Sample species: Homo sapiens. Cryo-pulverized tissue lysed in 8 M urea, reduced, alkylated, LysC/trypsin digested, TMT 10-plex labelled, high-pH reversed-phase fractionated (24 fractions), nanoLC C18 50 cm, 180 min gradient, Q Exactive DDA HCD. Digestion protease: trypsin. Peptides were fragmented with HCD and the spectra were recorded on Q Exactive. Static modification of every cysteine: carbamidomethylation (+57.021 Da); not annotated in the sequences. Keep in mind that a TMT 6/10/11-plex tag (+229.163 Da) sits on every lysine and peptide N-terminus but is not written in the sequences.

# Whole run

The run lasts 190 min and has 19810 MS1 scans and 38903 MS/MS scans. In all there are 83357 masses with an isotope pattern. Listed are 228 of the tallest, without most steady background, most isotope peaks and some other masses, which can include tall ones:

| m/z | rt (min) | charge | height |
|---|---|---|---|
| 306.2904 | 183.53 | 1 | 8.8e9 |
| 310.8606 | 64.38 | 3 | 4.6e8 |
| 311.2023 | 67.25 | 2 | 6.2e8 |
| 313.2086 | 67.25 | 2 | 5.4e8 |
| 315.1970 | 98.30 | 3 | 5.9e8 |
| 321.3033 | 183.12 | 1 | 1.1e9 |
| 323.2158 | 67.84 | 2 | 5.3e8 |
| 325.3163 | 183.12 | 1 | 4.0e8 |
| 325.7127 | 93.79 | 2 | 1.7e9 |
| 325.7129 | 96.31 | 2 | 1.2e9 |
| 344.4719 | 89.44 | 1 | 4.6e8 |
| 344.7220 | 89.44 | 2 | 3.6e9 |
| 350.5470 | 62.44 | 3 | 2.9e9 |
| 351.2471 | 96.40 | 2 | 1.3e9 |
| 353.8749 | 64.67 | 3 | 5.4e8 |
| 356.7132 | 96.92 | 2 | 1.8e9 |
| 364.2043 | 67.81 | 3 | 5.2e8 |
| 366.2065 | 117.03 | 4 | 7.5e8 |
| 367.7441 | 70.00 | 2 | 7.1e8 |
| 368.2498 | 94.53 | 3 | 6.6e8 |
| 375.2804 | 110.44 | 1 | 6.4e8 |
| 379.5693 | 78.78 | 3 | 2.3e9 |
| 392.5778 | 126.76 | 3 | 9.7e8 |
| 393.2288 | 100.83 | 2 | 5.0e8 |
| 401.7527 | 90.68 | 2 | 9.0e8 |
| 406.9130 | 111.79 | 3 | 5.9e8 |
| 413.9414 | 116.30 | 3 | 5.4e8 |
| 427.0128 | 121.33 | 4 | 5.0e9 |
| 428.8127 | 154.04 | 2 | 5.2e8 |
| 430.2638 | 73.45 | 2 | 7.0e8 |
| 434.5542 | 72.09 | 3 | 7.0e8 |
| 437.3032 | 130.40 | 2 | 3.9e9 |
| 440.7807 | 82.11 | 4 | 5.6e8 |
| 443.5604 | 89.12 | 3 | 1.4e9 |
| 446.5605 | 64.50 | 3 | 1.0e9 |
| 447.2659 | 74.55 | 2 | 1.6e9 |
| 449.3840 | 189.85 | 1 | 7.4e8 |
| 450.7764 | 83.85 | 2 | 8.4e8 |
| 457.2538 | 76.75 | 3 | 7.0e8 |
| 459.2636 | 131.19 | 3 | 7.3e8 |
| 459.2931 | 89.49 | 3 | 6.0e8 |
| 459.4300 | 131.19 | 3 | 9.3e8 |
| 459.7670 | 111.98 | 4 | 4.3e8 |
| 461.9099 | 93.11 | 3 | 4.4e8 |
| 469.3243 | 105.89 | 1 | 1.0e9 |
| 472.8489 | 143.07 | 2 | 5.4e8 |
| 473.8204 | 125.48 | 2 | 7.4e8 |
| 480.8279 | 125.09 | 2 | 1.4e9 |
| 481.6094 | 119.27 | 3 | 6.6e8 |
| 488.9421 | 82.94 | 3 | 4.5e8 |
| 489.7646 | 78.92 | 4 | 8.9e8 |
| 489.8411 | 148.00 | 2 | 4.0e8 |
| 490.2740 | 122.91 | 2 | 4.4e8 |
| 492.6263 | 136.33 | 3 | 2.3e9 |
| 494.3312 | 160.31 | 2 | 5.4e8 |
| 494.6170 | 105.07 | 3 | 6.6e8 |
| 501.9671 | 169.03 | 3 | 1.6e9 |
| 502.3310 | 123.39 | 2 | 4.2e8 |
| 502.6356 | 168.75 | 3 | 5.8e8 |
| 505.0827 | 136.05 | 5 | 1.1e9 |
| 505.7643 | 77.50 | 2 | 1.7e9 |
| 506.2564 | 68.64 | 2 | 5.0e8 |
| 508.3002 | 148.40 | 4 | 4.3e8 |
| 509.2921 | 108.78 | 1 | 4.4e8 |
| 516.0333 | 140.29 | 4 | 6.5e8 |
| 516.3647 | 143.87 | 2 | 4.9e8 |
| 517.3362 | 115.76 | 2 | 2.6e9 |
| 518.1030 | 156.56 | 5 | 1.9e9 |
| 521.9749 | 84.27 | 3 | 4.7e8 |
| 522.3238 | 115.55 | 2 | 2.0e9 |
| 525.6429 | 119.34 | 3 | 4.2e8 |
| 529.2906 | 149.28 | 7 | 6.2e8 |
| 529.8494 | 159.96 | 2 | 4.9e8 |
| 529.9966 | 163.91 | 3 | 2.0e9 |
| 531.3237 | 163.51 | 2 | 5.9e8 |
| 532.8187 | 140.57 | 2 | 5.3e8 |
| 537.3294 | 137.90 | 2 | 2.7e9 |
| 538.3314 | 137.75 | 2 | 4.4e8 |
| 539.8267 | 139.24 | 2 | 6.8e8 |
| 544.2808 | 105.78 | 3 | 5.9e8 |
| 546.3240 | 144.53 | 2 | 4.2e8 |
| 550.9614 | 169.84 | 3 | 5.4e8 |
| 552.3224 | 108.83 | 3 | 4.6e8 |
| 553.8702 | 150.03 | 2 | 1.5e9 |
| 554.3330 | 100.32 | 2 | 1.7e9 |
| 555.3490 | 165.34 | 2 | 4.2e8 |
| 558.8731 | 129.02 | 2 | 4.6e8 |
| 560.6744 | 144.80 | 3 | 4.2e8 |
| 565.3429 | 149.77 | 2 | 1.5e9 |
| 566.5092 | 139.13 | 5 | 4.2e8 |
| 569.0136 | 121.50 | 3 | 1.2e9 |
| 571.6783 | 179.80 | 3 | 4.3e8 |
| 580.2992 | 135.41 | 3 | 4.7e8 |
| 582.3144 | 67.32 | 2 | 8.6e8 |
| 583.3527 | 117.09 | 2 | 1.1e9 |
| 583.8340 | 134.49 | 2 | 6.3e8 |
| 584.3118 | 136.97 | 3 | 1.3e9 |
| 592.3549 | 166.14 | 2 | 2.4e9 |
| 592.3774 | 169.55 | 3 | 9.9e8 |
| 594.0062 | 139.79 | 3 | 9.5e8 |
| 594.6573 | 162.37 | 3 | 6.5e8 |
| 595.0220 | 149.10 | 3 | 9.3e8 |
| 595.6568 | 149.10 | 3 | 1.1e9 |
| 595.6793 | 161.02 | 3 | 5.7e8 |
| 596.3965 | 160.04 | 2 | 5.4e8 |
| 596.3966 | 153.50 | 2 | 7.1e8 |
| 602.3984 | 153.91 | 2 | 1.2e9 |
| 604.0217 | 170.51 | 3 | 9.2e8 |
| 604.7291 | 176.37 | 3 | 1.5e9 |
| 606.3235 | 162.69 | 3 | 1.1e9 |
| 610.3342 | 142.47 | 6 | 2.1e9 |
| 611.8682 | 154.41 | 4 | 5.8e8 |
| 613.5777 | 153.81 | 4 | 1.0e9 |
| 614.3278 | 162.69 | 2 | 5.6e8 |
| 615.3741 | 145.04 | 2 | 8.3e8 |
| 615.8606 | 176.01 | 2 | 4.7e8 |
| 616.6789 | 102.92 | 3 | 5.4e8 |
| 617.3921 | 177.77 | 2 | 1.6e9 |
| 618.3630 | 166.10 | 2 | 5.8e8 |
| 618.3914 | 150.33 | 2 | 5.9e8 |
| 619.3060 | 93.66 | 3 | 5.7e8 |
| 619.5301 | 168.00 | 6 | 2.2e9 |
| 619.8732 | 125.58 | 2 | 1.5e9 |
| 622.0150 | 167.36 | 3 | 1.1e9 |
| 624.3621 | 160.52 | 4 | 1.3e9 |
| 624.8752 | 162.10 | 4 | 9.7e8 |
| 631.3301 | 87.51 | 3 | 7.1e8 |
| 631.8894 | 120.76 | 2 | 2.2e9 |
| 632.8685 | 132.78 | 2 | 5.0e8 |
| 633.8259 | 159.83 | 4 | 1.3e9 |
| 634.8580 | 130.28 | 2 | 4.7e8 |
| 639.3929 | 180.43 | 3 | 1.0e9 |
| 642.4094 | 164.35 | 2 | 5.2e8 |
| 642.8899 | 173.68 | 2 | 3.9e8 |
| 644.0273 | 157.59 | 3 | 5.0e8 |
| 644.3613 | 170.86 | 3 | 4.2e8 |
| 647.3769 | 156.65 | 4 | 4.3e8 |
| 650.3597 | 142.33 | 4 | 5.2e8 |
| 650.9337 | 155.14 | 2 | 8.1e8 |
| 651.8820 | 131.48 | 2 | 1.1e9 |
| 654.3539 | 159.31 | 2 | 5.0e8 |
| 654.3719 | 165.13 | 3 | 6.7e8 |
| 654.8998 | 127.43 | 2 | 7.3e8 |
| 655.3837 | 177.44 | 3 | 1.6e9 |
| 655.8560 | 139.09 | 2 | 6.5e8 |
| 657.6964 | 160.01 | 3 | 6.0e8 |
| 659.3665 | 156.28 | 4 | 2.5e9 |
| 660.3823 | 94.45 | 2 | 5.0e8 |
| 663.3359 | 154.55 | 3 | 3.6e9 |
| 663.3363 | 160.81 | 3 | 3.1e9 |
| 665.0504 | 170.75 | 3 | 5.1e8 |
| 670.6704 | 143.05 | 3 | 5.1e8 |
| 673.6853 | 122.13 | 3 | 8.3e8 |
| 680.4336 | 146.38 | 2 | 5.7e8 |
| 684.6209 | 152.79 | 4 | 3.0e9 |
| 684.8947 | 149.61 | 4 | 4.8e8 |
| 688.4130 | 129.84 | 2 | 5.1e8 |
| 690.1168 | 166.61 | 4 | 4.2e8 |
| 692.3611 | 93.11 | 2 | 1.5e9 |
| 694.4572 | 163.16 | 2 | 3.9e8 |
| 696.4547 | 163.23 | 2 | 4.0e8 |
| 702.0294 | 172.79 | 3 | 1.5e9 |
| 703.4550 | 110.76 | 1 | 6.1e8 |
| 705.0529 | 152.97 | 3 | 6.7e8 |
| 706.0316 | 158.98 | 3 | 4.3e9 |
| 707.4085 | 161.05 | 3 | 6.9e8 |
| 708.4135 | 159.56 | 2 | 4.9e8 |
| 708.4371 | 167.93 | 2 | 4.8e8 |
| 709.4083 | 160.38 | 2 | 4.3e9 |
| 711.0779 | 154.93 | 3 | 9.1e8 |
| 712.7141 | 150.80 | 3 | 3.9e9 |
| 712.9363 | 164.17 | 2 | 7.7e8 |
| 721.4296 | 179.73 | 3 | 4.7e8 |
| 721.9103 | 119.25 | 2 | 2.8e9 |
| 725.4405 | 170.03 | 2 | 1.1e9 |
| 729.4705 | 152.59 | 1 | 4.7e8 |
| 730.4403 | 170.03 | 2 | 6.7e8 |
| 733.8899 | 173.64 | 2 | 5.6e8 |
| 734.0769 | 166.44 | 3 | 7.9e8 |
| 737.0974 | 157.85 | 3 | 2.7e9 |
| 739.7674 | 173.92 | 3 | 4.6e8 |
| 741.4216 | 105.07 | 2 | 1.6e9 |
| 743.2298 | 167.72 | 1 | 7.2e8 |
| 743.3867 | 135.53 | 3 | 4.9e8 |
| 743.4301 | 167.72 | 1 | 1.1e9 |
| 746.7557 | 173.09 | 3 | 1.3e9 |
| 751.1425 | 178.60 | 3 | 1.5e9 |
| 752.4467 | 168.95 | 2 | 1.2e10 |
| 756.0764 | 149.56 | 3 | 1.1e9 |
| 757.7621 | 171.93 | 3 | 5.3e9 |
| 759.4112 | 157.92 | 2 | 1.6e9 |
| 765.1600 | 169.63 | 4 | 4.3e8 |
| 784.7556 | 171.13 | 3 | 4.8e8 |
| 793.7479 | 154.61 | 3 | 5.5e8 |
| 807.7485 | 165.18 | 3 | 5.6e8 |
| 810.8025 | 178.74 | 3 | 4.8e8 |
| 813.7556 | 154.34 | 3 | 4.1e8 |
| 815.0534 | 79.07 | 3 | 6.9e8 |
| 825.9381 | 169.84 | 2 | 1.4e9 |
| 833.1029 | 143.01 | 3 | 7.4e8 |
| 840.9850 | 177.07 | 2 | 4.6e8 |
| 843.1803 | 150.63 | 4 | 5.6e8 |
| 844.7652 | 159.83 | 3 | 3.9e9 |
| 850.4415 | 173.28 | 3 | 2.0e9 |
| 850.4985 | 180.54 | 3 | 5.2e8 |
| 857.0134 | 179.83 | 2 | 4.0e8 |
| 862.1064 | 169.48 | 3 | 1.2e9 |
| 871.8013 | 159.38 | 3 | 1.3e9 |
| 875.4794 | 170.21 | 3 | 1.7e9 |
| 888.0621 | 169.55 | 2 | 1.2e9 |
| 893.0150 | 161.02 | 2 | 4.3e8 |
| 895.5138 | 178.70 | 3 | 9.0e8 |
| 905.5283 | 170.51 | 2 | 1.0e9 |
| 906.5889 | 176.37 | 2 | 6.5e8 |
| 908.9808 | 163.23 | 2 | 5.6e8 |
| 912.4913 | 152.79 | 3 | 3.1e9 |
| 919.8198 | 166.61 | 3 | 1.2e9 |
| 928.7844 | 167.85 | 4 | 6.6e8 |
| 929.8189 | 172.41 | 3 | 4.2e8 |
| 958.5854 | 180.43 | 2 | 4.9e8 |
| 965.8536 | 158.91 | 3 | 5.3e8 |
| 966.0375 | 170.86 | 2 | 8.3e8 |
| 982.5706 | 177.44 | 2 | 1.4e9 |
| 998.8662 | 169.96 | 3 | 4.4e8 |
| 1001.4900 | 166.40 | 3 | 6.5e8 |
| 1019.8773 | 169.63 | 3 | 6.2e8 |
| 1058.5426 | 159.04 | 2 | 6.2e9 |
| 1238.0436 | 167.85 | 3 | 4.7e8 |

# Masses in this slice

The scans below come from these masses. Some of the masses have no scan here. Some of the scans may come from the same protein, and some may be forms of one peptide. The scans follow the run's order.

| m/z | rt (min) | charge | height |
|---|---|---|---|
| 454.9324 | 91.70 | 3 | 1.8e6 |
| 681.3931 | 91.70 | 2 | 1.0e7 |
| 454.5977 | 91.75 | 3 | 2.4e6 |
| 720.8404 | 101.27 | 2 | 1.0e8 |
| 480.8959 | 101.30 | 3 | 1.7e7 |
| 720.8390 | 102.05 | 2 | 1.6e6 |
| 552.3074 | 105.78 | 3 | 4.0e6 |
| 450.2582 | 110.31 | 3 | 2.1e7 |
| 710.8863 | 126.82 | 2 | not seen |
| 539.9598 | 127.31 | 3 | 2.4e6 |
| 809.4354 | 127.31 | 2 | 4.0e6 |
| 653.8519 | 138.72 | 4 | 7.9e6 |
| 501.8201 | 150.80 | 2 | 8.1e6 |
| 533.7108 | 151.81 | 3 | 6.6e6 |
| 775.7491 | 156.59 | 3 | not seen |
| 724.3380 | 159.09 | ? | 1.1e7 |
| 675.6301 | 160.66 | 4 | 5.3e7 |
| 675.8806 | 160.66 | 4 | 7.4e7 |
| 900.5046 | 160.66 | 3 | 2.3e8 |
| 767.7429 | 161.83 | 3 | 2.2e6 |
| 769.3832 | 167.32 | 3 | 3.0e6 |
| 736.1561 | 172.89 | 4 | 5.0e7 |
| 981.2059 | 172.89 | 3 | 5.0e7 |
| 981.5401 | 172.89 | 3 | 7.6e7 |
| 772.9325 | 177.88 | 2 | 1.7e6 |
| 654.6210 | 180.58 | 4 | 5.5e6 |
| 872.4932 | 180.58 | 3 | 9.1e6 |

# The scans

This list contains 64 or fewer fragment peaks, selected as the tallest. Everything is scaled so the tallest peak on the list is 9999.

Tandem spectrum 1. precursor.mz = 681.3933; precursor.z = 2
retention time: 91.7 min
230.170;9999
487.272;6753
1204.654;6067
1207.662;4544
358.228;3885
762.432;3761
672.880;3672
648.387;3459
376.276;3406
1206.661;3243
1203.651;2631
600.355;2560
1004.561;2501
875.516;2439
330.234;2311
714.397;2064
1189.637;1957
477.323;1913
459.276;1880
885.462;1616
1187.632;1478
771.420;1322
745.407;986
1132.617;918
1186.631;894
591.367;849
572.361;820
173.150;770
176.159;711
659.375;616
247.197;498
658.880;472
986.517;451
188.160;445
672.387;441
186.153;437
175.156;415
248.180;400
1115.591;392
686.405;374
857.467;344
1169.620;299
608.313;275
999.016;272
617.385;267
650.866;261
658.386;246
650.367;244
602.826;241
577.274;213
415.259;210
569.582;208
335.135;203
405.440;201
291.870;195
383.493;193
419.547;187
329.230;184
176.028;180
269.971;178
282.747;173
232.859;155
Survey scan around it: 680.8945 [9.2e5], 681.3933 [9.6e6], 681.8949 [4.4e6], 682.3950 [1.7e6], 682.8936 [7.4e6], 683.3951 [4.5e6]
Peaks accounted for:
- y1 +K, 376.28
- y2 +T, 477.32
- y3 +N, 591.37
- y4 +G, 648.39
- y5 +N, 762.43
- y6 +L, 875.52
- y7 +E, 1004.56
- b1 +Q, 358.23
- b2 +E, 487.27
- b3 +L, 600.36
- b4 +N, 714.40
- b5 +G, 771.42
- b6 +N, 885.46
- b7 +T, 986.52
- y5-17, 745.41
- a1, 330.23
- a2, 459.28
- a3, 572.36
- a4, 686.41
- a6, 857.47
- p-18(2+), 672.39
- p-17(2+), 672.88
- intact tag, 230.17
Hits:
#1 QELNGNTK (99%)
Source protein: Apolipoprotein B-100 (APOB, P04114)

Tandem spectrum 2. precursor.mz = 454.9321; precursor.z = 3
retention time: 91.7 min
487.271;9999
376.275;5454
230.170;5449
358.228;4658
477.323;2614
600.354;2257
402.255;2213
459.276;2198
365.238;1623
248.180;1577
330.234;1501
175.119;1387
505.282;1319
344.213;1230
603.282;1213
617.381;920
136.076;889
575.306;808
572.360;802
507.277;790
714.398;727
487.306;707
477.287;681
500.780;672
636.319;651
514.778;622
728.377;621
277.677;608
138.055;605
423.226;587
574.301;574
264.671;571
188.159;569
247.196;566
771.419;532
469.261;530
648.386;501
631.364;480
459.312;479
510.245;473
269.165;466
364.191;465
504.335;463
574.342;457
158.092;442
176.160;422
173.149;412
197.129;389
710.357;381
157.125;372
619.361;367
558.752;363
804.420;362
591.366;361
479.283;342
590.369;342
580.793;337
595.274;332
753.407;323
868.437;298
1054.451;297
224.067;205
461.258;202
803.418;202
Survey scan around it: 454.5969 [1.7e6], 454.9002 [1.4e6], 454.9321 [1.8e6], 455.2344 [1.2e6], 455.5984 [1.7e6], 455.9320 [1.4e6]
Peaks accounted for:
- y1 +K, 376.28
- y2 +T, 477.32
- y3 +N, 591.37
- y4 +G, 648.39
- b1 +Q, 358.23
- b2 +E, 487.27
- b3 +L, 600.35
- b4 +N, 714.40
- b5 +G, 771.42
- y2-18, 459.31
- y3-17, 574.34
- y4-17, 631.36
- b2-18, 469.26
- b5-18, 753.41
- b6-17, 868.44
- a1, 330.23
- a2, 459.28
- a3, 572.36
- intact tag, 230.17
Hits:
#1 QELNGNTK at M+1 (99%)
Source protein: Apolipoprotein B-100 (APOB, P04114)

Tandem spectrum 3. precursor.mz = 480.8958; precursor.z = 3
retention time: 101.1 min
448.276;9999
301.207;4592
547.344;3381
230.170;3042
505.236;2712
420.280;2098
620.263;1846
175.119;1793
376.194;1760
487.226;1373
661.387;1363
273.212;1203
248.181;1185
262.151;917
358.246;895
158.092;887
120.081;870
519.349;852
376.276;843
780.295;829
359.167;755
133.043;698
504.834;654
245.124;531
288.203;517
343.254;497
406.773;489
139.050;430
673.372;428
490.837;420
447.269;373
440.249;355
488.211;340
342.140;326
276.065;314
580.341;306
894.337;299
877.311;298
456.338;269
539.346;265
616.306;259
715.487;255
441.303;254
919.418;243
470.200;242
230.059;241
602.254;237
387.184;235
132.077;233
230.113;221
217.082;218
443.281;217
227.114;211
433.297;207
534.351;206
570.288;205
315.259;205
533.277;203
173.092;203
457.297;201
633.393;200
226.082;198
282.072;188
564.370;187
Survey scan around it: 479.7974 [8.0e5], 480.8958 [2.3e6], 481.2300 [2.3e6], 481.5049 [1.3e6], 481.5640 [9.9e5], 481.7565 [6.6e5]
Peaks accounted for:
- y1 +R, 175.12
- y2 +S, 262.15
- y3 +N, 376.19
- y4 +E, 505.24
- y5 +D, 620.26
- y6 +C, 780.30
- y7 +N, 894.34
- b1 +A, 301.21
- b2 +F, 448.28
- b3 +V, 547.34
- b4 +N, 661.39
- y1-17, 158.09
- y2-17, 245.12
- y3-17, 359.17
- y4-18, 487.23
- y4-17, 488.21
- y5-18, 602.25
- y7-17, 877.31
- b6-17, 919.42
- a1, 273.21
- a2, 420.28
- a3, 519.35
- a4, 633.39
- int CD, 276.07
- Imm-F, 120.08
- Imm-C(cam), 133.04
- intact tag, 230.17
Hits:
#1 AFVNCDENSR (99%)
Source protein: Polymeric immunoglobulin receptor (PIGR, P01833)

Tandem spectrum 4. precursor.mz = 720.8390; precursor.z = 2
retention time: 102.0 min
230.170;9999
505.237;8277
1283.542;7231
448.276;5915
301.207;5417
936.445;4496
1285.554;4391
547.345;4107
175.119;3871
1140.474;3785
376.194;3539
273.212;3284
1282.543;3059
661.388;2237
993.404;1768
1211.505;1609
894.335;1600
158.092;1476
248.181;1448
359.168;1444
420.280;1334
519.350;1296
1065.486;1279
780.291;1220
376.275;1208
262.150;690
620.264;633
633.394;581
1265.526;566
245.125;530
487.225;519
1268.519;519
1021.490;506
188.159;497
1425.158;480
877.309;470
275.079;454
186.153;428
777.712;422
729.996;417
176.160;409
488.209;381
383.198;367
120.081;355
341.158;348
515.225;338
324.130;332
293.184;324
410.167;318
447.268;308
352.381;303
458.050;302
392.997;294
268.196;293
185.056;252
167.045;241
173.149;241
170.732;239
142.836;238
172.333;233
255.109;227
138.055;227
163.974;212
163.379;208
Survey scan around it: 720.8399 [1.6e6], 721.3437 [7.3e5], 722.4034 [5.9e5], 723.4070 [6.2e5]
Same neutral mass as scan 3, at another charge. The peaks in common include that scan's b4, y1, y2, y3, y4, y5, y6 and y7.
Peaks accounted for:
- y1 +R, 175.12
- y2 +S, 262.15
- y3 +N, 376.19
- y4 +E, 505.24
- y5 +D, 620.26
- y6 +C, 780.29
- y7 +N, 894.34
- y8 +V, 993.40
- y9 +F, 1140.47
- b1 +A, 301.21
- b2 +F, 448.28
- b3 +V, 547.35
- b4 +N, 661.39
- b6 +CD, 936.45
- b7 +E, 1065.49
- y1-17, 158.09
- y2-17, 245.13
- y3-17, 359.17
- y4-18, 487.23
- y4-17, 488.21
- y7-17, 877.31
- a1, 273.21
- a2, 420.28
- a3, 519.35
- a4, 633.39
- int NC, 275.08
- Imm-F, 120.08
- intact tag, 230.17
Hits:
#1 AFVNCDENSR (99%)
Source protein: Polymeric immunoglobulin receptor (PIGR, P01833)

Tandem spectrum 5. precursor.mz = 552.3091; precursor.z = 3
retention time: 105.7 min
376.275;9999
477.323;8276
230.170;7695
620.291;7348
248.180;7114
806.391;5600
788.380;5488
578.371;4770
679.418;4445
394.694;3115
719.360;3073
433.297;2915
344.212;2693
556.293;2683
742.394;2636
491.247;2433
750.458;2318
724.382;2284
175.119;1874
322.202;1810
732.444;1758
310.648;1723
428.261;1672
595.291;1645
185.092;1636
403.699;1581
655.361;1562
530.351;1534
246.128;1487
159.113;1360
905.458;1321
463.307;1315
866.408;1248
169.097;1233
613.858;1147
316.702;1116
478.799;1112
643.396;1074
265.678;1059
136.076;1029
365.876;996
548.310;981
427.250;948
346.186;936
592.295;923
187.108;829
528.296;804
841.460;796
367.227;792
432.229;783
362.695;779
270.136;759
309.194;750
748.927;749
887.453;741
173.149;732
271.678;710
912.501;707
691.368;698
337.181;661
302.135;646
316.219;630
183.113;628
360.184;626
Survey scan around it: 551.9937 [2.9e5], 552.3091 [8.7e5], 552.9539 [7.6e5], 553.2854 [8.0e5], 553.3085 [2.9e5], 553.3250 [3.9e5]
Peaks accounted for:
- y1 +K, 376.28
- y2 +T, 477.32
- y3 +T, 578.37
- y4 +T, 679.42
- y5 +A, 750.46
- b1 +N, 344.21
- b2 +M(ox), 491.25
- b3 +E, 620.29
- b4 +V, 719.36
- b5 +S, 806.39
- b6 +V, 905.46
- y5-18, 732.44
- b2-64, 427.25
- b3-64, 556.29
- b4-64, 655.36
- b5-64, 742.39
- b5-18, 788.38
- b6-64, 841.46
- b6-18, 887.45
- b7-64, 912.50
- a1, 316.22
- a3, 592.30
- a4, 691.37
- int VS-28, 159.11
- int VS-18, 169.10
- int VS, 187.11
- intact tag, 230.17
Hits:
#1 NM(ox)EVSVATTTK (99%)
Source protein: Apolipoprotein B-100 (APOB, P04114)

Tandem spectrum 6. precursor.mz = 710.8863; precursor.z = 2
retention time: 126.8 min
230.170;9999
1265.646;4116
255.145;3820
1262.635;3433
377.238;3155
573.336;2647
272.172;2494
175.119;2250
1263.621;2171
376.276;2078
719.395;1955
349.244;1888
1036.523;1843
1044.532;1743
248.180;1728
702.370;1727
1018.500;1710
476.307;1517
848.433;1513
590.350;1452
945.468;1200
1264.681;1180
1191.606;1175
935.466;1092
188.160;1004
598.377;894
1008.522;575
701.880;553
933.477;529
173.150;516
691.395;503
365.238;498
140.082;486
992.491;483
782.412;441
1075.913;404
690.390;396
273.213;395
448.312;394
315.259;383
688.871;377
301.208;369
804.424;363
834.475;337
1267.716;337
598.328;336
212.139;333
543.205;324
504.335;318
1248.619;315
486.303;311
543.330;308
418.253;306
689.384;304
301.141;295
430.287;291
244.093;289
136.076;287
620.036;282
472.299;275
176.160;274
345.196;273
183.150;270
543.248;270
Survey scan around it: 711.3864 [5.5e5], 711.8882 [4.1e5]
Peaks accounted for:
- y1 +R, 175.12
- y2 +P, 272.17
- y4 +TI, 486.30
- y5 +S, 573.34
- y8 +NEE, 945.47
- y9 +V, 1044.53
- b1 +F, 377.24
- b2 +V, 476.31
- b3 +N, 590.35
- b4 +E, 719.40
- b5 +E, 848.43
- b6 +S, 935.47
- b7 +T, 1036.52
- y2-17, 255.15
- b7-18, 1018.50
- a1, 349.24
- a2, 448.31
- a4, 691.40
- a7, 1008.52
- p-18(2+), 701.88
- int NE, 244.09
- intact tag, 230.17
Hits:
#1 FVNEESTIPR (99%)
Source protein: Polymeric immunoglobulin receptor (PIGR, P01833)

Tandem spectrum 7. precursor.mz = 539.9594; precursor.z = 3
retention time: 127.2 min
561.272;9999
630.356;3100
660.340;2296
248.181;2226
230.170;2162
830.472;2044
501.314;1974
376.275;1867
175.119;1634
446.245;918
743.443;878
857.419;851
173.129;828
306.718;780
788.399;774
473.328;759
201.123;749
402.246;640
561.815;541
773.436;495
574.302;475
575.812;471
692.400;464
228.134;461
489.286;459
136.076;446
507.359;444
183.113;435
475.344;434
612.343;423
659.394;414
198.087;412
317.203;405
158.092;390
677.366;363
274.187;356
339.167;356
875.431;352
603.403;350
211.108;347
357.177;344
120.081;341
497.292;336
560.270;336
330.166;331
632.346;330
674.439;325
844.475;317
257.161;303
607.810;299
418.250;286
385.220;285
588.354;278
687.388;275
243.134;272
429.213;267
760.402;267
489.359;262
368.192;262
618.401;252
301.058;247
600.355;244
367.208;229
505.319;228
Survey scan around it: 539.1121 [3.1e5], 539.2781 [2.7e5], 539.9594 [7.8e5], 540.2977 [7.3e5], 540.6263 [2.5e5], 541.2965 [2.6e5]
Peaks accounted for:
- y1 +R, 175.12
- y2 +V, 274.19
- y3 +Q, 402.25
- y4 +V, 501.31
- y5 +E, 630.36
- y6 +I, 743.44
- y7 +S, 830.47
- b1 +S, 317.20
- b2 +E, 446.25
- b3 +D, 561.27
- b4 +V, 660.34
- b5 +Q, 788.40
- b6 +S, 875.43
- y1-17, 158.09
- y2-17, 257.16
- y3-17, 385.22
- y5-18, 612.34
- b6-18, 857.42
- a2, 418.25
- a4, 632.35
- a5, 760.40
- int SI-28, 173.13
- int SI-18, 183.11
- int SI, 201.12
- int VQ, 228.13
- int IE, 243.13
- int SIE, 330.17
- int EVQ-18, 339.17
- int EVQ, 357.18
- intact tag, 230.17
Hits:
#1 SEDVQSIEVQVR (99%)
Source protein: Protein mono-ADP-ribosyltransferase PARP14 (PARP14, Q460N5)

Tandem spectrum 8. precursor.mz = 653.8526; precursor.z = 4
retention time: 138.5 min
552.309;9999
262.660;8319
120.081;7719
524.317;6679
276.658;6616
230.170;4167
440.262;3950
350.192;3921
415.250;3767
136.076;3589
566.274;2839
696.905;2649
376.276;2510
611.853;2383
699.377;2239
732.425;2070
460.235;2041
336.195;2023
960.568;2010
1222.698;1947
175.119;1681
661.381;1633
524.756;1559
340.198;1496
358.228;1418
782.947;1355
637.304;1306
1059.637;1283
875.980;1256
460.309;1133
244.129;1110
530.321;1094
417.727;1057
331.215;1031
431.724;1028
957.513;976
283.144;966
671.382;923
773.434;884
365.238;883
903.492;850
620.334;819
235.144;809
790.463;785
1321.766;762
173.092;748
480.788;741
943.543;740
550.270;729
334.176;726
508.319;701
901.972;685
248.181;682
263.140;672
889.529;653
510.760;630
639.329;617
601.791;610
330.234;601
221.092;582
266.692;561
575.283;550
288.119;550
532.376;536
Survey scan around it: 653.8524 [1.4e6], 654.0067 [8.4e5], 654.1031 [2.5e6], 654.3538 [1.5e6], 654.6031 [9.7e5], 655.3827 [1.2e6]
Peaks accounted for:
- y1 +K, 376.28
- y2 +R, 532.38
- y2(2+), 266.69
- y3(2+) +E, 331.22
- y4 +E, 790.46
- y5 +V, 889.53
- y6 +A, 960.57
- y6(2+), 480.79
- y7 +V, 1059.64
- y7(2+), 530.32
- y8 +Y, 1222.70
- y8(2+), 611.85
- y9 +V, 1321.77
- y9(2+), 661.38
- y10(2+) +A, 696.91
- y11(2+) +A, 732.43
- y12(2+) +T, 782.95
- y14(2+) +GE, 875.98
- y15(2+) +Y, 957.51
- b1 +Q, 358.23
- b2 +G, 415.25
- b3 +H, 552.31
- b3(2+), 276.66
- b4 +F, 699.38
- b4(2+), 350.19
- b5(2+) +Y, 431.72
- b6(2+) +G, 460.24
- b7(2+) +E, 524.76
- b8(2+) +T, 575.28
- y4-17, 773.43
- y6-17, 943.54
- b8-18(2+), 566.27
- b9-18(2+), 601.79
- a1, 330.23
- a3, 524.32
- a4, 671.38
- int TA, 173.09
- int YG, 221.09
- int VY-28, 235.14
- int TAA, 244.13
- int VY, 263.14
- int GET, 288.12
- int AVY, 334.18
- Imm-F, 120.08
- Imm-Y, 136.08
- intact tag, 230.17
Hits:
#1 QGHFYGETAAVYVAVEERK (99%)
Source protein: Polymeric immunoglobulin receptor (PIGR, P01833)

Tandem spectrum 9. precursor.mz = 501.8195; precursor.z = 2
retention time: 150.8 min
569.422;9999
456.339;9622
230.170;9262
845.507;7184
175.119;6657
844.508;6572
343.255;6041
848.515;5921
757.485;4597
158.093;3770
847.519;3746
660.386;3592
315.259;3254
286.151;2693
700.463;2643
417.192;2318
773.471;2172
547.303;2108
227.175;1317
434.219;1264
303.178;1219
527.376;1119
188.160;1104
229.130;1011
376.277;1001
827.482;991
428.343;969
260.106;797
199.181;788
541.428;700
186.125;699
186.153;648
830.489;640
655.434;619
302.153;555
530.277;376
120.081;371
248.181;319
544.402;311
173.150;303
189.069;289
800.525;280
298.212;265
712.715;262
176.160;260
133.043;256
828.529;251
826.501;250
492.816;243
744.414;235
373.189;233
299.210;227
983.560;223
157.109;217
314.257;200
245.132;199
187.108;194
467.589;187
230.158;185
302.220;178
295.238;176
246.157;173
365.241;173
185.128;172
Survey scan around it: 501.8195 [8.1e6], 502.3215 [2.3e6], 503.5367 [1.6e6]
Peaks accounted for:
- y1 +R, 175.12
- y2 +A, 246.16
- y3 +G, 303.18
- y4 +M, 434.22
- y5 +L, 547.30
- y6 +L, 660.39
- b1 +L, 343.26
- b2 +L, 456.34
- b3 +L, 569.42
- b4 +M, 700.46
- b5 +G, 757.49
- b6 +A, 828.53
- y1-18, 157.11
- y1-17, 158.09
- y2-17, 229.13
- y3-17, 286.15
- y4-17, 417.19
- y5-17, 530.28
- a1, 315.26
- a2, 428.34
- a3, 541.43
- a6, 800.53
- p-18(2+), 492.82
- int MG, 189.07
- int LL-28, 199.18
- int LL, 227.18
- int LM, 245.13
- int MGA, 260.11
- int LMG, 302.15
- int LMGA, 373.19
- intact tag, 230.17
Hits:
#1 LLLMGAR (99%)
Source protein: Apolipoprotein B-100 (APOB, P04114)

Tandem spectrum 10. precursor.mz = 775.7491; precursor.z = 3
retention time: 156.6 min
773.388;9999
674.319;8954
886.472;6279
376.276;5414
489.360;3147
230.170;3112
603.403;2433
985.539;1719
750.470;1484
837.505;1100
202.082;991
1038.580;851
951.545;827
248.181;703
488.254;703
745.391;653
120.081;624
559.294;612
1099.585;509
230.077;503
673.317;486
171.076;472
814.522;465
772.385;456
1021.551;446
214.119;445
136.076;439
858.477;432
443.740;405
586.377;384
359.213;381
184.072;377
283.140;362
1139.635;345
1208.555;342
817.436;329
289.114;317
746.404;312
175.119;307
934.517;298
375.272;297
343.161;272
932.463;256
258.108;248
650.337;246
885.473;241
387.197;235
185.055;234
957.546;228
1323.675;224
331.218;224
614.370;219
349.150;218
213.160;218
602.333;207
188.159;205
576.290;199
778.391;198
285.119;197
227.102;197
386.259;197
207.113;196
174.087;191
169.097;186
Peaks accounted for:
- y1 +K, 376.28
- y2 +L, 489.36
- y3 +N, 603.40
- y4 +F, 750.47
- y5 +S, 837.51
- y6 +N, 951.55
- y7 +S, 1038.58
- y8 +T, 1139.64
- b1 +E, 359.21
- b2 +E, 488.25
- b3 +A, 559.29
- b4 +D, 674.32
- b5 +V, 773.39
- b6 +I, 886.47
- b7 +V, 985.54
- b8 +N, 1099.59
- y3-17, 586.38
- y6-17, 934.52
- y7-17, 1021.55
- y10-17, 1323.68
- a1, 331.22
- a5, 745.39
- a6, 858.48
- a7, 957.55
- int NS-28, 174.09
- int NS-18, 184.07
- int NS, 202.08
- int VI, 213.16
- int VN, 214.12
- int SNS, 289.11
- int NSF, 349.15
- Imm-F, 120.08
- intact tag, 230.17
Hits:
#1 EEADVIVNSTSNSFNLK (99%)
Source protein: Protein mono-ADP-ribosyltransferase PARP14 (PARP14, Q460N5)

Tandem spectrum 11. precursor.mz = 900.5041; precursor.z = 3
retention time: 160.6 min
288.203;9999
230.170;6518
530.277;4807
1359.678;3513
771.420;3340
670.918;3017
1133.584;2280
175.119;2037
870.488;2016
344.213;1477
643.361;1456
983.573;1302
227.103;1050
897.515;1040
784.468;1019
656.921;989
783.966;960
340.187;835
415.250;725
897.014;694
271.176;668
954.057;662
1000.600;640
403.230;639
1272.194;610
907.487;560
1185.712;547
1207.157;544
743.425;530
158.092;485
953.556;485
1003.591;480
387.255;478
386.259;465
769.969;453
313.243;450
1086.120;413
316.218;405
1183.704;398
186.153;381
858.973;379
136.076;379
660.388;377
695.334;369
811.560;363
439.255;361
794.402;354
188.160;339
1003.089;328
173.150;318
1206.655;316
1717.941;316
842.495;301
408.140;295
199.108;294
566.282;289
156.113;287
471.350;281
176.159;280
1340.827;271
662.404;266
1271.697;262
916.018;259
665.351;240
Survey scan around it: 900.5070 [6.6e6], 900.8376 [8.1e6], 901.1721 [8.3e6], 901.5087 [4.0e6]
Peaks accounted for:
- y1 +R, 175.12
- y2 +L, 288.20
- y3 +D, 403.23
- y5 +YE, 695.33
- y6 +V, 794.40
- y7 +L, 907.49
- y9 +PE, 1133.58
- y11 +PE, 1359.68
- y12(2+) +K, 858.97
- b1 +N, 344.21
- b2 +A, 415.25
- b3 +D, 530.28
- b4 +L, 643.36
- b5 +Q, 771.42
- b6 +V, 870.49
- b7 +L, 983.57
- b8 +K, 1340.83
- b8(2+), 670.92
- b10(2+) +PE, 783.97
- b12(2+) +PE, 897.01
- b13(2+) +L, 953.56
- b14(2+) +V, 1003.09
- b17(2+) +YED, 1206.66
- y1-17, 158.09
- y2-17, 271.18
- b8-17(2+), 662.40
- a1, 316.22
- a2, 387.26
- a5, 743.43
- a6, 842.50
- int PE-28, 199.11
- int PE, 227.10
- int PEL, 340.19
- int YED, 408.14
- int PELV, 439.26
- int LK, 471.35
- int PEPEL, 566.28
- int PEPELV, 665.35
- Imm-Y, 136.08
- intact tag, 230.17
- b10(2+) M+1, 784.47
- b12(2+) M+1, 897.52
- b13(2+) M+1, 954.06
- b14(2+) M+1, 1003.59
- b17(2+) M+1, 1207.16
Hits:
#1 NADLQVLKPEPELVYEDLR (99%)
Source protein: Polymeric immunoglobulin receptor (PIGR, P01833)

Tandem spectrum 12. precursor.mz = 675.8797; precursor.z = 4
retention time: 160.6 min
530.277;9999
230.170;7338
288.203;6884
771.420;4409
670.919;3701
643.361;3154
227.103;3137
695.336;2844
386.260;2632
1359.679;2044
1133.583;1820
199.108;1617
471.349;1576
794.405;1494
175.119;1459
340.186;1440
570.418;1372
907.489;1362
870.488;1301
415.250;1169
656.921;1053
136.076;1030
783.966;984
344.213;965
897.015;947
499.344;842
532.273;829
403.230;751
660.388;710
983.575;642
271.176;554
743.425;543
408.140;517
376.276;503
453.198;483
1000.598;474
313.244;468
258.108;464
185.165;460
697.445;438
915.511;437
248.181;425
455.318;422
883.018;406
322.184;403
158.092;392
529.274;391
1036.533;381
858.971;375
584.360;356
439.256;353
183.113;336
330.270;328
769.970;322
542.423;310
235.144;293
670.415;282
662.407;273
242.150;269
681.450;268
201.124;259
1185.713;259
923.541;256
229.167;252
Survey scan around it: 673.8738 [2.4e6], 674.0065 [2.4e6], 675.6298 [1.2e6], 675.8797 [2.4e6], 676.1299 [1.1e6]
Peaks accounted for:
- y1 +R, 175.12
- y2 +L, 288.20
- y3 +D, 403.23
- y4 +E, 532.27
- y5 +Y, 695.34
- y6 +V, 794.41
- y7 +L, 907.49
- y8 +E, 1036.53
- y9 +P, 1133.58
- y11 +PE, 1359.68
- y12(2+) +K, 858.97
- y13(2+) +L, 915.51
- b1 +N, 344.21
- b2 +A, 415.25
- b3 +D, 530.28
- b4 +L, 643.36
- b5 +Q, 771.42
- b6 +V, 870.49
- b7 +L, 983.58
- b8(2+) +K, 670.92
- b10(2+) +PE, 783.97
- b12(2+) +PE, 897.02
- y1-17, 158.09
- y2-17, 271.18
- b8-17(2+), 662.41
- a5, 743.43
- int PE-28, 199.11
- int PE, 227.10
- int LQ, 242.15
- int PEL, 340.19
- int YED, 408.14
- int PELV, 439.26
- int PEPE, 453.20
- int KP, 455.32
- int LK, 471.35
- int VLK, 570.42
- int KPE, 584.36
- int LKPE, 697.45
- Imm-Y, 136.08
- intact tag, 230.17
Hits:
#1 NADLQVLKPEPELVYEDLR at M+1 (99%)
Source protein: Polymeric immunoglobulin receptor (PIGR, P01833)

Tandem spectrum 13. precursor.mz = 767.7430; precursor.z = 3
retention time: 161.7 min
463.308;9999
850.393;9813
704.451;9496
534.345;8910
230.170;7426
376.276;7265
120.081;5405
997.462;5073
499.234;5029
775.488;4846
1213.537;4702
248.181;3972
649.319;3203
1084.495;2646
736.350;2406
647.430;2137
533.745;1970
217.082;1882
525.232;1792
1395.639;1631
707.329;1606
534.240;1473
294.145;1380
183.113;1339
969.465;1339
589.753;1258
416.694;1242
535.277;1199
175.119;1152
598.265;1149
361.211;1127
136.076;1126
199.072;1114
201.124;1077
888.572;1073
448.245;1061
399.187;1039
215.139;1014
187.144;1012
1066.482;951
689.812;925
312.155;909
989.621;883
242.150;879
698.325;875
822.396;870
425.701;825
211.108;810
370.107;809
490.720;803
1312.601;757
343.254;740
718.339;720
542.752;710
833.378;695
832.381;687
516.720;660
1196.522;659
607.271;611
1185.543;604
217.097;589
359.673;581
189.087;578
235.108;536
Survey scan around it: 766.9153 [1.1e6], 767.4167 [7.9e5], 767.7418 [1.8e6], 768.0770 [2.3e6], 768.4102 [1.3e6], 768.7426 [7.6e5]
Peaks accounted for:
- y1 +K, 376.28
- y2 +S, 463.31
- y3 +A, 534.35
- y4 +L, 647.43
- y5 +G, 704.45
- y6 +A, 775.49
- y7 +L, 888.57
- y8 +T, 989.62
- b1 +M, 361.21
- b2 +S, 448.25
- b3 +S, 535.28
- b4 +N, 649.32
- b5 +S, 736.35
- b6 +N, 850.39
- b7 +F, 997.46
- b8 +S, 1084.50
- b9 +E, 1213.54
- b10 +V, 1312.60
- b5-18, 718.34
- b6-18, 832.38
- b8-18, 1066.48
- b11-18, 1395.64
- a6, 822.40
- a7, 969.47
- a9, 1185.54
- int VT-18, 183.11
- int TL-28, 187.14
- int SE-28, 189.09
- int SE-18, 199.07
- int VT, 201.12
- int TL, 215.14
- int SE, 217.08
- int FS-18, 217.10
- int FS, 235.11
- int LAG, 242.15
- Imm-F, 120.08
- intact tag, 230.17
- b6-18 M+1, 833.38
Hits:
#1 MSSNSNFSEVTLAGLASK (99%)
Source protein: Supervillin (SVIL, O95425)

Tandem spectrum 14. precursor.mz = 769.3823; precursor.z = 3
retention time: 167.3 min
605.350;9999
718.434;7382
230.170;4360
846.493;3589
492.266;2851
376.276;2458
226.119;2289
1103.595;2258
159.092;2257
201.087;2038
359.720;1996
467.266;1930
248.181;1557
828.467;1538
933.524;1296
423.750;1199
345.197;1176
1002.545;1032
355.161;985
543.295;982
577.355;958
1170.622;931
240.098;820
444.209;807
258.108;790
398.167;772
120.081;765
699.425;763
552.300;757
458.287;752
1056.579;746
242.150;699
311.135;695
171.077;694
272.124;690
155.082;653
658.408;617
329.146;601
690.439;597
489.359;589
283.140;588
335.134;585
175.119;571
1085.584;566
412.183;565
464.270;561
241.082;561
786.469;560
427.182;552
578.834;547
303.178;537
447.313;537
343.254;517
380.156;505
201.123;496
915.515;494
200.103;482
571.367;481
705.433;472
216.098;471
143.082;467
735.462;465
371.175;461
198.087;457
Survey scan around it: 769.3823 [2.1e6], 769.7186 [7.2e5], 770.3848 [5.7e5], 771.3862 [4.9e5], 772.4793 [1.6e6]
Peaks accounted for:
- y4, 444.21
- b1 +D, 345.20
- b2 +F, 492.27
- b3 +L, 605.35
- b4 +L, 718.43
- b5 +Q, 846.49
- b6 +S, 933.52
- y2-18, 201.09
- y3-18, 329.15
- y4-17, 427.18
- b6-18, 915.52
- b7-18, 1002.55
- b8-18, 1103.60
- a2, 464.27
- a3, 577.36
- a4, 690.44
- int AA, 143.08
- int GP, 155.08
- int QS-18, 198.09
- int AQ, 200.10
- int TV, 201.12
- int QS, 216.10
- int PQ, 226.12
- int QE-18, 240.10
- int LQ, 242.15
- int QE, 258.11
- int AAE, 272.12
- int GPQ, 283.14
- int PQE, 355.16
- int QDGP, 398.17
- int GPQE, 412.18
- Imm-F, 120.08
- intact tag, 230.17
Hits:
#1 DFLLQSSTVAAEAQDGPQEA (90%)
Source protein: Polymeric immunoglobulin receptor (PIGR, P01833)

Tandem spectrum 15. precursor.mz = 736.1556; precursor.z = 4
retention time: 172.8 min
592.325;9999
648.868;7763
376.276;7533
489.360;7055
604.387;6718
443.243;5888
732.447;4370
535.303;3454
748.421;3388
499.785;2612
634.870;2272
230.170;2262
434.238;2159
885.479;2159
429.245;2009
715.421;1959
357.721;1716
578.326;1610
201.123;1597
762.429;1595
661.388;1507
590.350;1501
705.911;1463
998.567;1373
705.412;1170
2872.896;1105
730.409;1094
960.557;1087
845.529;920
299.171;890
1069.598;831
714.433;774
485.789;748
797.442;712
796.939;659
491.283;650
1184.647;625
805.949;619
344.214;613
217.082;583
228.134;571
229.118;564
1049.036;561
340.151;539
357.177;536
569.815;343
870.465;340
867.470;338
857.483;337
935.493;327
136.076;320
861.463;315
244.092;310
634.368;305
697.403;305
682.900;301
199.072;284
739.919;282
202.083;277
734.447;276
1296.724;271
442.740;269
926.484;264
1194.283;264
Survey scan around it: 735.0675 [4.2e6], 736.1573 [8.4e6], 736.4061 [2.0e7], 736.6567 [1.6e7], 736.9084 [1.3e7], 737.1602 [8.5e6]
Peaks accounted for:
- y1 +K, 376.28
- y2 +L, 489.36
- y3 +D, 604.39
- y4 +Q, 732.45
- y5 +I, 845.53
- y6 +D, 960.56
- b1 +N, 344.21
- b2 +F, 491.28
- b3 +V, 590.35
- b4 +A, 661.39
- b5 +S, 748.42
- b6 +H, 885.48
- b6(2+), 443.24
- b7 +I, 998.57
- b7(2+), 499.79
- b8 +A, 1069.60
- b8(2+), 535.30
- b9(2+) +N, 592.33
- b10 +I, 1296.72
- b10(2+), 648.87
- b11(2+) +L, 705.41
- b12(2+) +N, 762.43
- b13(2+) +S, 805.95
- b14(2+) +E, 870.47
- b17(2+) +ELD, 1049.04
- y4-18, 714.43
- y4-17, 715.42
- y4-18(2+), 357.72
- b5-18, 730.41
- b6-18, 867.47
- b6-18(2+), 434.24
- b13-18(2+), 796.94
- b13-17(2+), 797.44
- b14-18(2+), 861.46
- b15-17(2+), 926.48
- a6, 857.48
- int SE-18, 199.07
- int LD-28, 201.12
- int NS, 202.08
- int SE, 217.08
- int NI, 228.13
- int LD, 229.12
- int QD, 244.09
- int IAN, 299.17
- int DIQ, 357.18
- intact tag, 230.17
- b11(2+) M+1, 705.91
Hits:
#1 NFVASHIANILNSEELDIQDLK (99%)
Source protein: Apolipoprotein B-100 (APOB, P04114)

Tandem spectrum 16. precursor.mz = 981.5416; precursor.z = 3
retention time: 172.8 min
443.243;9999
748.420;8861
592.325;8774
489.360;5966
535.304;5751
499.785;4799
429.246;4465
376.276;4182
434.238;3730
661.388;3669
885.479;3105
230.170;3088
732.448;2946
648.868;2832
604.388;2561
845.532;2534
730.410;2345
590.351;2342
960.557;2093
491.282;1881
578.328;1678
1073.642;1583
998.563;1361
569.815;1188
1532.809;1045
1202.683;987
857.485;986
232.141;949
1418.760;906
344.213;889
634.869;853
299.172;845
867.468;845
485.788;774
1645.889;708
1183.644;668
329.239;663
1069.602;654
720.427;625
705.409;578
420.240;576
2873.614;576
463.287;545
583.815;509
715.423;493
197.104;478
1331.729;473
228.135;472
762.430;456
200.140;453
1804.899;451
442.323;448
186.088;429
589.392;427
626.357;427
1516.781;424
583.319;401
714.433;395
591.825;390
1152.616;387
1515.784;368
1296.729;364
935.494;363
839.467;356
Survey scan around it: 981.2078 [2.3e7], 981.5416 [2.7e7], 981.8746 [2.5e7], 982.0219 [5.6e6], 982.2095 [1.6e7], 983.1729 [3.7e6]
Peaks accounted for:
- y1 +K, 376.28
- y2 +L, 489.36
- y3 +D, 604.39
- y4 +Q, 732.45
- y5 +I, 845.53
- y6 +D, 960.56
- y7 +L, 1073.64
- y8 +E, 1202.68
- y9 +E, 1331.73
- y10 +S, 1418.76
- y11 +N, 1532.81
- y12 +L, 1645.89
- b1 +N, 344.21
- b2 +F, 491.28
- b3 +V, 590.35
- b4 +A, 661.39
- b5 +S, 748.42
- b6 +H, 885.48
- b6(2+), 443.24
- b7 +I, 998.56
- b7(2+), 499.79
- b8 +A, 1069.60
- b8(2+), 535.30
- b9 +N, 1183.64
- b9(2+), 592.33
- b10 +I, 1296.73
- b10(2+), 648.87
- b11(2+) +L, 705.41
- b12(2+) +N, 762.43
- y4-18, 714.43
- y4-17, 715.42
- y11-17, 1515.78
- b5-18, 730.41
- b6-18, 867.47
- b6-18(2+), 434.24
- b9-18(2+), 583.32
- b9-17(2+), 583.82
- a2, 463.29
- a5, 720.43
- a6, 857.49
- int AN, 186.09
- int NI-28, 200.14
- int NI, 228.14
- int IAN, 299.17
- intact tag, 230.17
- y11-17 M+1, 1516.78
Hits:
#1 NFVASHIANILNSEELDIQDLK at M+1 (99%)
Source protein: Apolipoprotein B-100 (APOB, P04114)

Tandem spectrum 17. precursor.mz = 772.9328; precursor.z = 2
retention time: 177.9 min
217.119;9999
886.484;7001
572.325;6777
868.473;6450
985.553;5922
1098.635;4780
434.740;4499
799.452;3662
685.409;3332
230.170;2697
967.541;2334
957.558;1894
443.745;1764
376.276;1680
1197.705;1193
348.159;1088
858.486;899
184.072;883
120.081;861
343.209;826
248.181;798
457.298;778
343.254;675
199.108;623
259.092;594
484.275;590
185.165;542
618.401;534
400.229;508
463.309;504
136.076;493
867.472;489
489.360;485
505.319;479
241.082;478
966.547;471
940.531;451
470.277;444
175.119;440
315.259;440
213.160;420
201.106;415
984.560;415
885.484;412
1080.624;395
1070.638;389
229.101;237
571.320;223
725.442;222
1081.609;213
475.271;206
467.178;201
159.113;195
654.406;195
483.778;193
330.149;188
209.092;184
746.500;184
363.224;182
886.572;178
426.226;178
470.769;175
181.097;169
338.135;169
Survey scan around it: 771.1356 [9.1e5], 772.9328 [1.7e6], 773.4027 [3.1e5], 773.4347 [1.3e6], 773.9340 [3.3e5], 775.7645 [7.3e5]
Peaks accounted for:
- y2 +PT, 217.12
- y3 +M, 348.16
- b1 +L, 343.25
- b2 +N, 457.30
- b3 +D, 572.33
- b4 +L, 685.41
- b5 +N, 799.45
- b6 +S, 886.48
- b7 +V, 985.55
- b8 +L, 1098.64
- b9 +V, 1197.71
- y2-18, 199.11
- y3-18, 330.15
- b6-18, 868.47
- b7-18, 967.54
- b8-18, 1080.62
- b8-17, 1081.61
- a1, 315.26
- a6, 858.49
- a7, 957.56
- a8, 1070.64
- int VL-28, 185.17
- int MP-28, 201.11
- int VL, 213.16
- int MP, 229.10
- intact tag, 230.17
Hits:
#1 LNDLNSVLVMPT (99%)
Source protein: Apolipoprotein B-100 (APOB, P04114)

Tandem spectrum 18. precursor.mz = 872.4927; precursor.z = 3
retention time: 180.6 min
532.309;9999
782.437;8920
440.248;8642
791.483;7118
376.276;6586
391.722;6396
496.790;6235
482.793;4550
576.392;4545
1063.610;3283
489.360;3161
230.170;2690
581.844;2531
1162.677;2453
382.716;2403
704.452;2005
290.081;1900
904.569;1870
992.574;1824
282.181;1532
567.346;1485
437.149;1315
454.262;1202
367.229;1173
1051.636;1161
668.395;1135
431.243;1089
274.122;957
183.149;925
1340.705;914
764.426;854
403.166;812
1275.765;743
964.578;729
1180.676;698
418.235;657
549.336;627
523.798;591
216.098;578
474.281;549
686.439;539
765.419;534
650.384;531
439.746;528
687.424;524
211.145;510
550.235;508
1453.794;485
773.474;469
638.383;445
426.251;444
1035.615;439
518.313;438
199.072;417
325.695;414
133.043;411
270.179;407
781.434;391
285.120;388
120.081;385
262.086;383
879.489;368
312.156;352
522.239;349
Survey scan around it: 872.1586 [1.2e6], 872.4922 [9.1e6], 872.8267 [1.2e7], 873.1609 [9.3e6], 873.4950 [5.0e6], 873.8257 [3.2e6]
Peaks accounted for:
- y1 +K, 376.28
- y2 +I, 489.36
- y3 +S, 576.39
- y4 +Q, 704.45
- y5 +S, 791.48
- y6 +I, 904.57
- y7 +F, 1051.64
- y8 +E, 1180.68
- y9 +C, 1340.71
- y10 +L, 1453.79
- b1 +H, 367.23
- b2 +S, 454.26
- b3 +I, 567.35
- b4 +T, 668.40
- b5 +N, 782.44
- b5(2+), 391.72
- b6 +P, 879.49
- b6(2+), 440.25
- b7 +L, 992.57
- b7(2+), 496.79
- b8 +A, 1063.61
- b8(2+), 532.31
- b9 +V, 1162.68
- b9(2+), 581.84
- b10 +L, 1275.77
- b10(2+), 638.38
- y4-18, 686.44
- y4-17, 687.42
- y5-18, 773.47
- b3-18, 549.34
- b4-18, 650.38
- b4-18(2+), 325.70
- b5-18, 764.43
- b5-18(2+), 382.72
- b6-18(2+), 431.24
- b8-17(2+), 523.80
- a7, 964.58
- a8, 1035.62
- int PL-28, 183.15
- int PL, 211.15
- int TN, 216.10
- int CE-28, 262.09
- int LC, 274.12
- int PLA, 282.18
- int CE, 290.08
- int LCE, 403.17
- int CEF, 437.15
- int LCEF, 550.24
- Imm-F, 120.08
- Imm-C(cam), 133.04
- intact tag, 230.17
Hits:
#1 HSITNPLAVLCEFISQSIK (99%)
Source protein: Apolipoprotein B-100 (APOB, P04114)

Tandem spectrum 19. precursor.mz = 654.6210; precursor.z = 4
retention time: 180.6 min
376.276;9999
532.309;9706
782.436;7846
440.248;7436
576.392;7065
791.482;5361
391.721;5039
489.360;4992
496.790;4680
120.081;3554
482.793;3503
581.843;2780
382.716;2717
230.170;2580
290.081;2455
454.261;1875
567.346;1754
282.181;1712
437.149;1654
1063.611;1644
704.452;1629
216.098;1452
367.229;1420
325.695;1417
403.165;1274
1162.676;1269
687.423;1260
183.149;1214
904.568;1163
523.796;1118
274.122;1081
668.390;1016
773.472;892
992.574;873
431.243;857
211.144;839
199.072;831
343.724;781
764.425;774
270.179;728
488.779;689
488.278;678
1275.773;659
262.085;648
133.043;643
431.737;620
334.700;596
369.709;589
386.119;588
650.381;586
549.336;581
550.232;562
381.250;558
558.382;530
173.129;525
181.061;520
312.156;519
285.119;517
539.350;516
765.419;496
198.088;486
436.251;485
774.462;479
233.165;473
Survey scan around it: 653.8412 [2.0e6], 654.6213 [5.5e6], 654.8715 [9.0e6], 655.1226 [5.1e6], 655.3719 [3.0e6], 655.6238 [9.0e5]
The same neutral mass as scan 18, at another charge and at about the same time. The peaks in common include scan 18's b9(2+), b10, y1, y2, y3, y4, y5 and y6.
Peaks accounted for:
- y1 +K, 376.28
- y2 +I, 489.36
- y3 +S, 576.39
- y4 +Q, 704.45
- y5 +S, 791.48
- y6 +I, 904.57
- b1 +H, 367.23
- b2 +S, 454.26
- b3 +I, 567.35
- b4 +T, 668.39
- b4(2+), 334.70
- b5 +N, 782.44
- b5(2+), 391.72
- b6(2+) +P, 440.25
- b7 +L, 992.57
- b7(2+), 496.79
- b8 +A, 1063.61
- b8(2+), 532.31
- b9 +V, 1162.68
- b9(2+), 581.84
- b10 +L, 1275.77
- y3-18, 558.38
- y4-17, 687.42
- y4-18(2+), 343.72
- y5-18, 773.47
- y5-17, 774.46
- b2-18, 436.25
- b3-18, 549.34
- b4-18, 650.38
- b4-18(2+), 325.70
- b5-18, 764.43
- b5-18(2+), 382.72
- b6-18(2+), 431.24
- b6-17(2+), 431.74
- b7-17(2+), 488.28
- b8-17(2+), 523.80
- a3, 539.35
- int PL-28, 183.15
- int TN-18, 198.09
- int PL, 211.14
- int TN, 216.10
- int CE-28, 262.09
- int LC, 274.12
- int PLA, 282.18
- int CE, 290.08
- int PLAV, 381.25
- int LCE, 403.17
- int CEF, 437.15
- int LCEF, 550.23
- Imm-F, 120.08
- Imm-C(cam), 133.04
- intact tag, 230.17
- b7-17(2+) M+1, 488.78
Hits:
#1 HSITNPLAVLCEFISQSIK (99%)
Source protein: Apolipoprotein B-100 (APOB, P04114)

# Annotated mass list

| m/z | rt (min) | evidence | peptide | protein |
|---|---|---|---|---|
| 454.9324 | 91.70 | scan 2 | QELNGNTK at M+1 | APOB |
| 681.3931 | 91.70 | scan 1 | QELNGNTK | APOB |
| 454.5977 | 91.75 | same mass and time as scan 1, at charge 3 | QELNGNTK | APOB |
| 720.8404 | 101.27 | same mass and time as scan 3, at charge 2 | AFVNCDENSR | PIGR |
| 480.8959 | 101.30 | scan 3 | AFVNCDENSR | PIGR |
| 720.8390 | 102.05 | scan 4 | AFVNCDENSR | PIGR |
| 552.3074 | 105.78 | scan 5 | NM(ox)EVSVATTTK | APOB |
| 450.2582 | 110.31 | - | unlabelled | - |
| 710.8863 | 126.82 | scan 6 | FVNEESTIPR | PIGR |
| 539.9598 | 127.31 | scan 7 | SEDVQSIEVQVR | PARP14 |
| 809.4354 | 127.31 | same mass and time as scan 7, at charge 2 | SEDVQSIEVQVR | PARP14 |
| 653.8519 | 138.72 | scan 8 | QGHFYGETAAVYVAVEERK | PIGR |
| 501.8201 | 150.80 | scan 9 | LLLMGAR | APOB |
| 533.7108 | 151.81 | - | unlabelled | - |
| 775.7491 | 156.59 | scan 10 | EEADVIVNSTSNSFNLK | PARP14 |
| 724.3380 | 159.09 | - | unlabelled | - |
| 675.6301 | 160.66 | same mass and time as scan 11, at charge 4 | NADLQVLKPEPELVYEDLR | PIGR |
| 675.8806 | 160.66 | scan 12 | NADLQVLKPEPELVYEDLR at M+1 | PIGR |
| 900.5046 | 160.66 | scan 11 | NADLQVLKPEPELVYEDLR | PIGR |
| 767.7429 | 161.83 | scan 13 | MSSNSNFSEVTLAGLASK | SVIL |
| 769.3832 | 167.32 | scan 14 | DFLLQSSTVAAEAQDGPQEA | PIGR |
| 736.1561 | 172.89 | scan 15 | NFVASHIANILNSEELDIQDLK | APOB |
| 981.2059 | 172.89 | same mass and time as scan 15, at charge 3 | NFVASHIANILNSEELDIQDLK | APOB |
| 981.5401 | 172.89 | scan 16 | NFVASHIANILNSEELDIQDLK at M+1 | APOB |
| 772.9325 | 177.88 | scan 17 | LNDLNSVLVMPT | APOB |
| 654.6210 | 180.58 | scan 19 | HSITNPLAVLCEFISQSIK | APOB |
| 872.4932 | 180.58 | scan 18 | HSITNPLAVLCEFISQSIK | APOB |

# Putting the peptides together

- Scans 1, 2, 5, 9, 15, 16, 17, 18 and 19: 6 peptides of Apolipoprotein B-100 (APOB, P04114). These scans cover residues 591-612, 798-804, 3184-3202, 3420-3430, 3442-3449 and 3737-3748 of its 4563 residues.
- Scans 3, 4, 6, 8, 11, 12 and 14: 5 peptides of Polymeric immunoglobulin receptor (PIGR, P01833). These scans cover residues 232-250, 345-354, 516-525, 548-566 and 745-764 of its 764 residues.
- Scans 7 and 10: 2 peptides of Protein mono-ADP-ribosyltransferase PARP14 (PARP14, Q460N5). These scans cover residues 439-450 and 1239-1255 of its 1801 residues.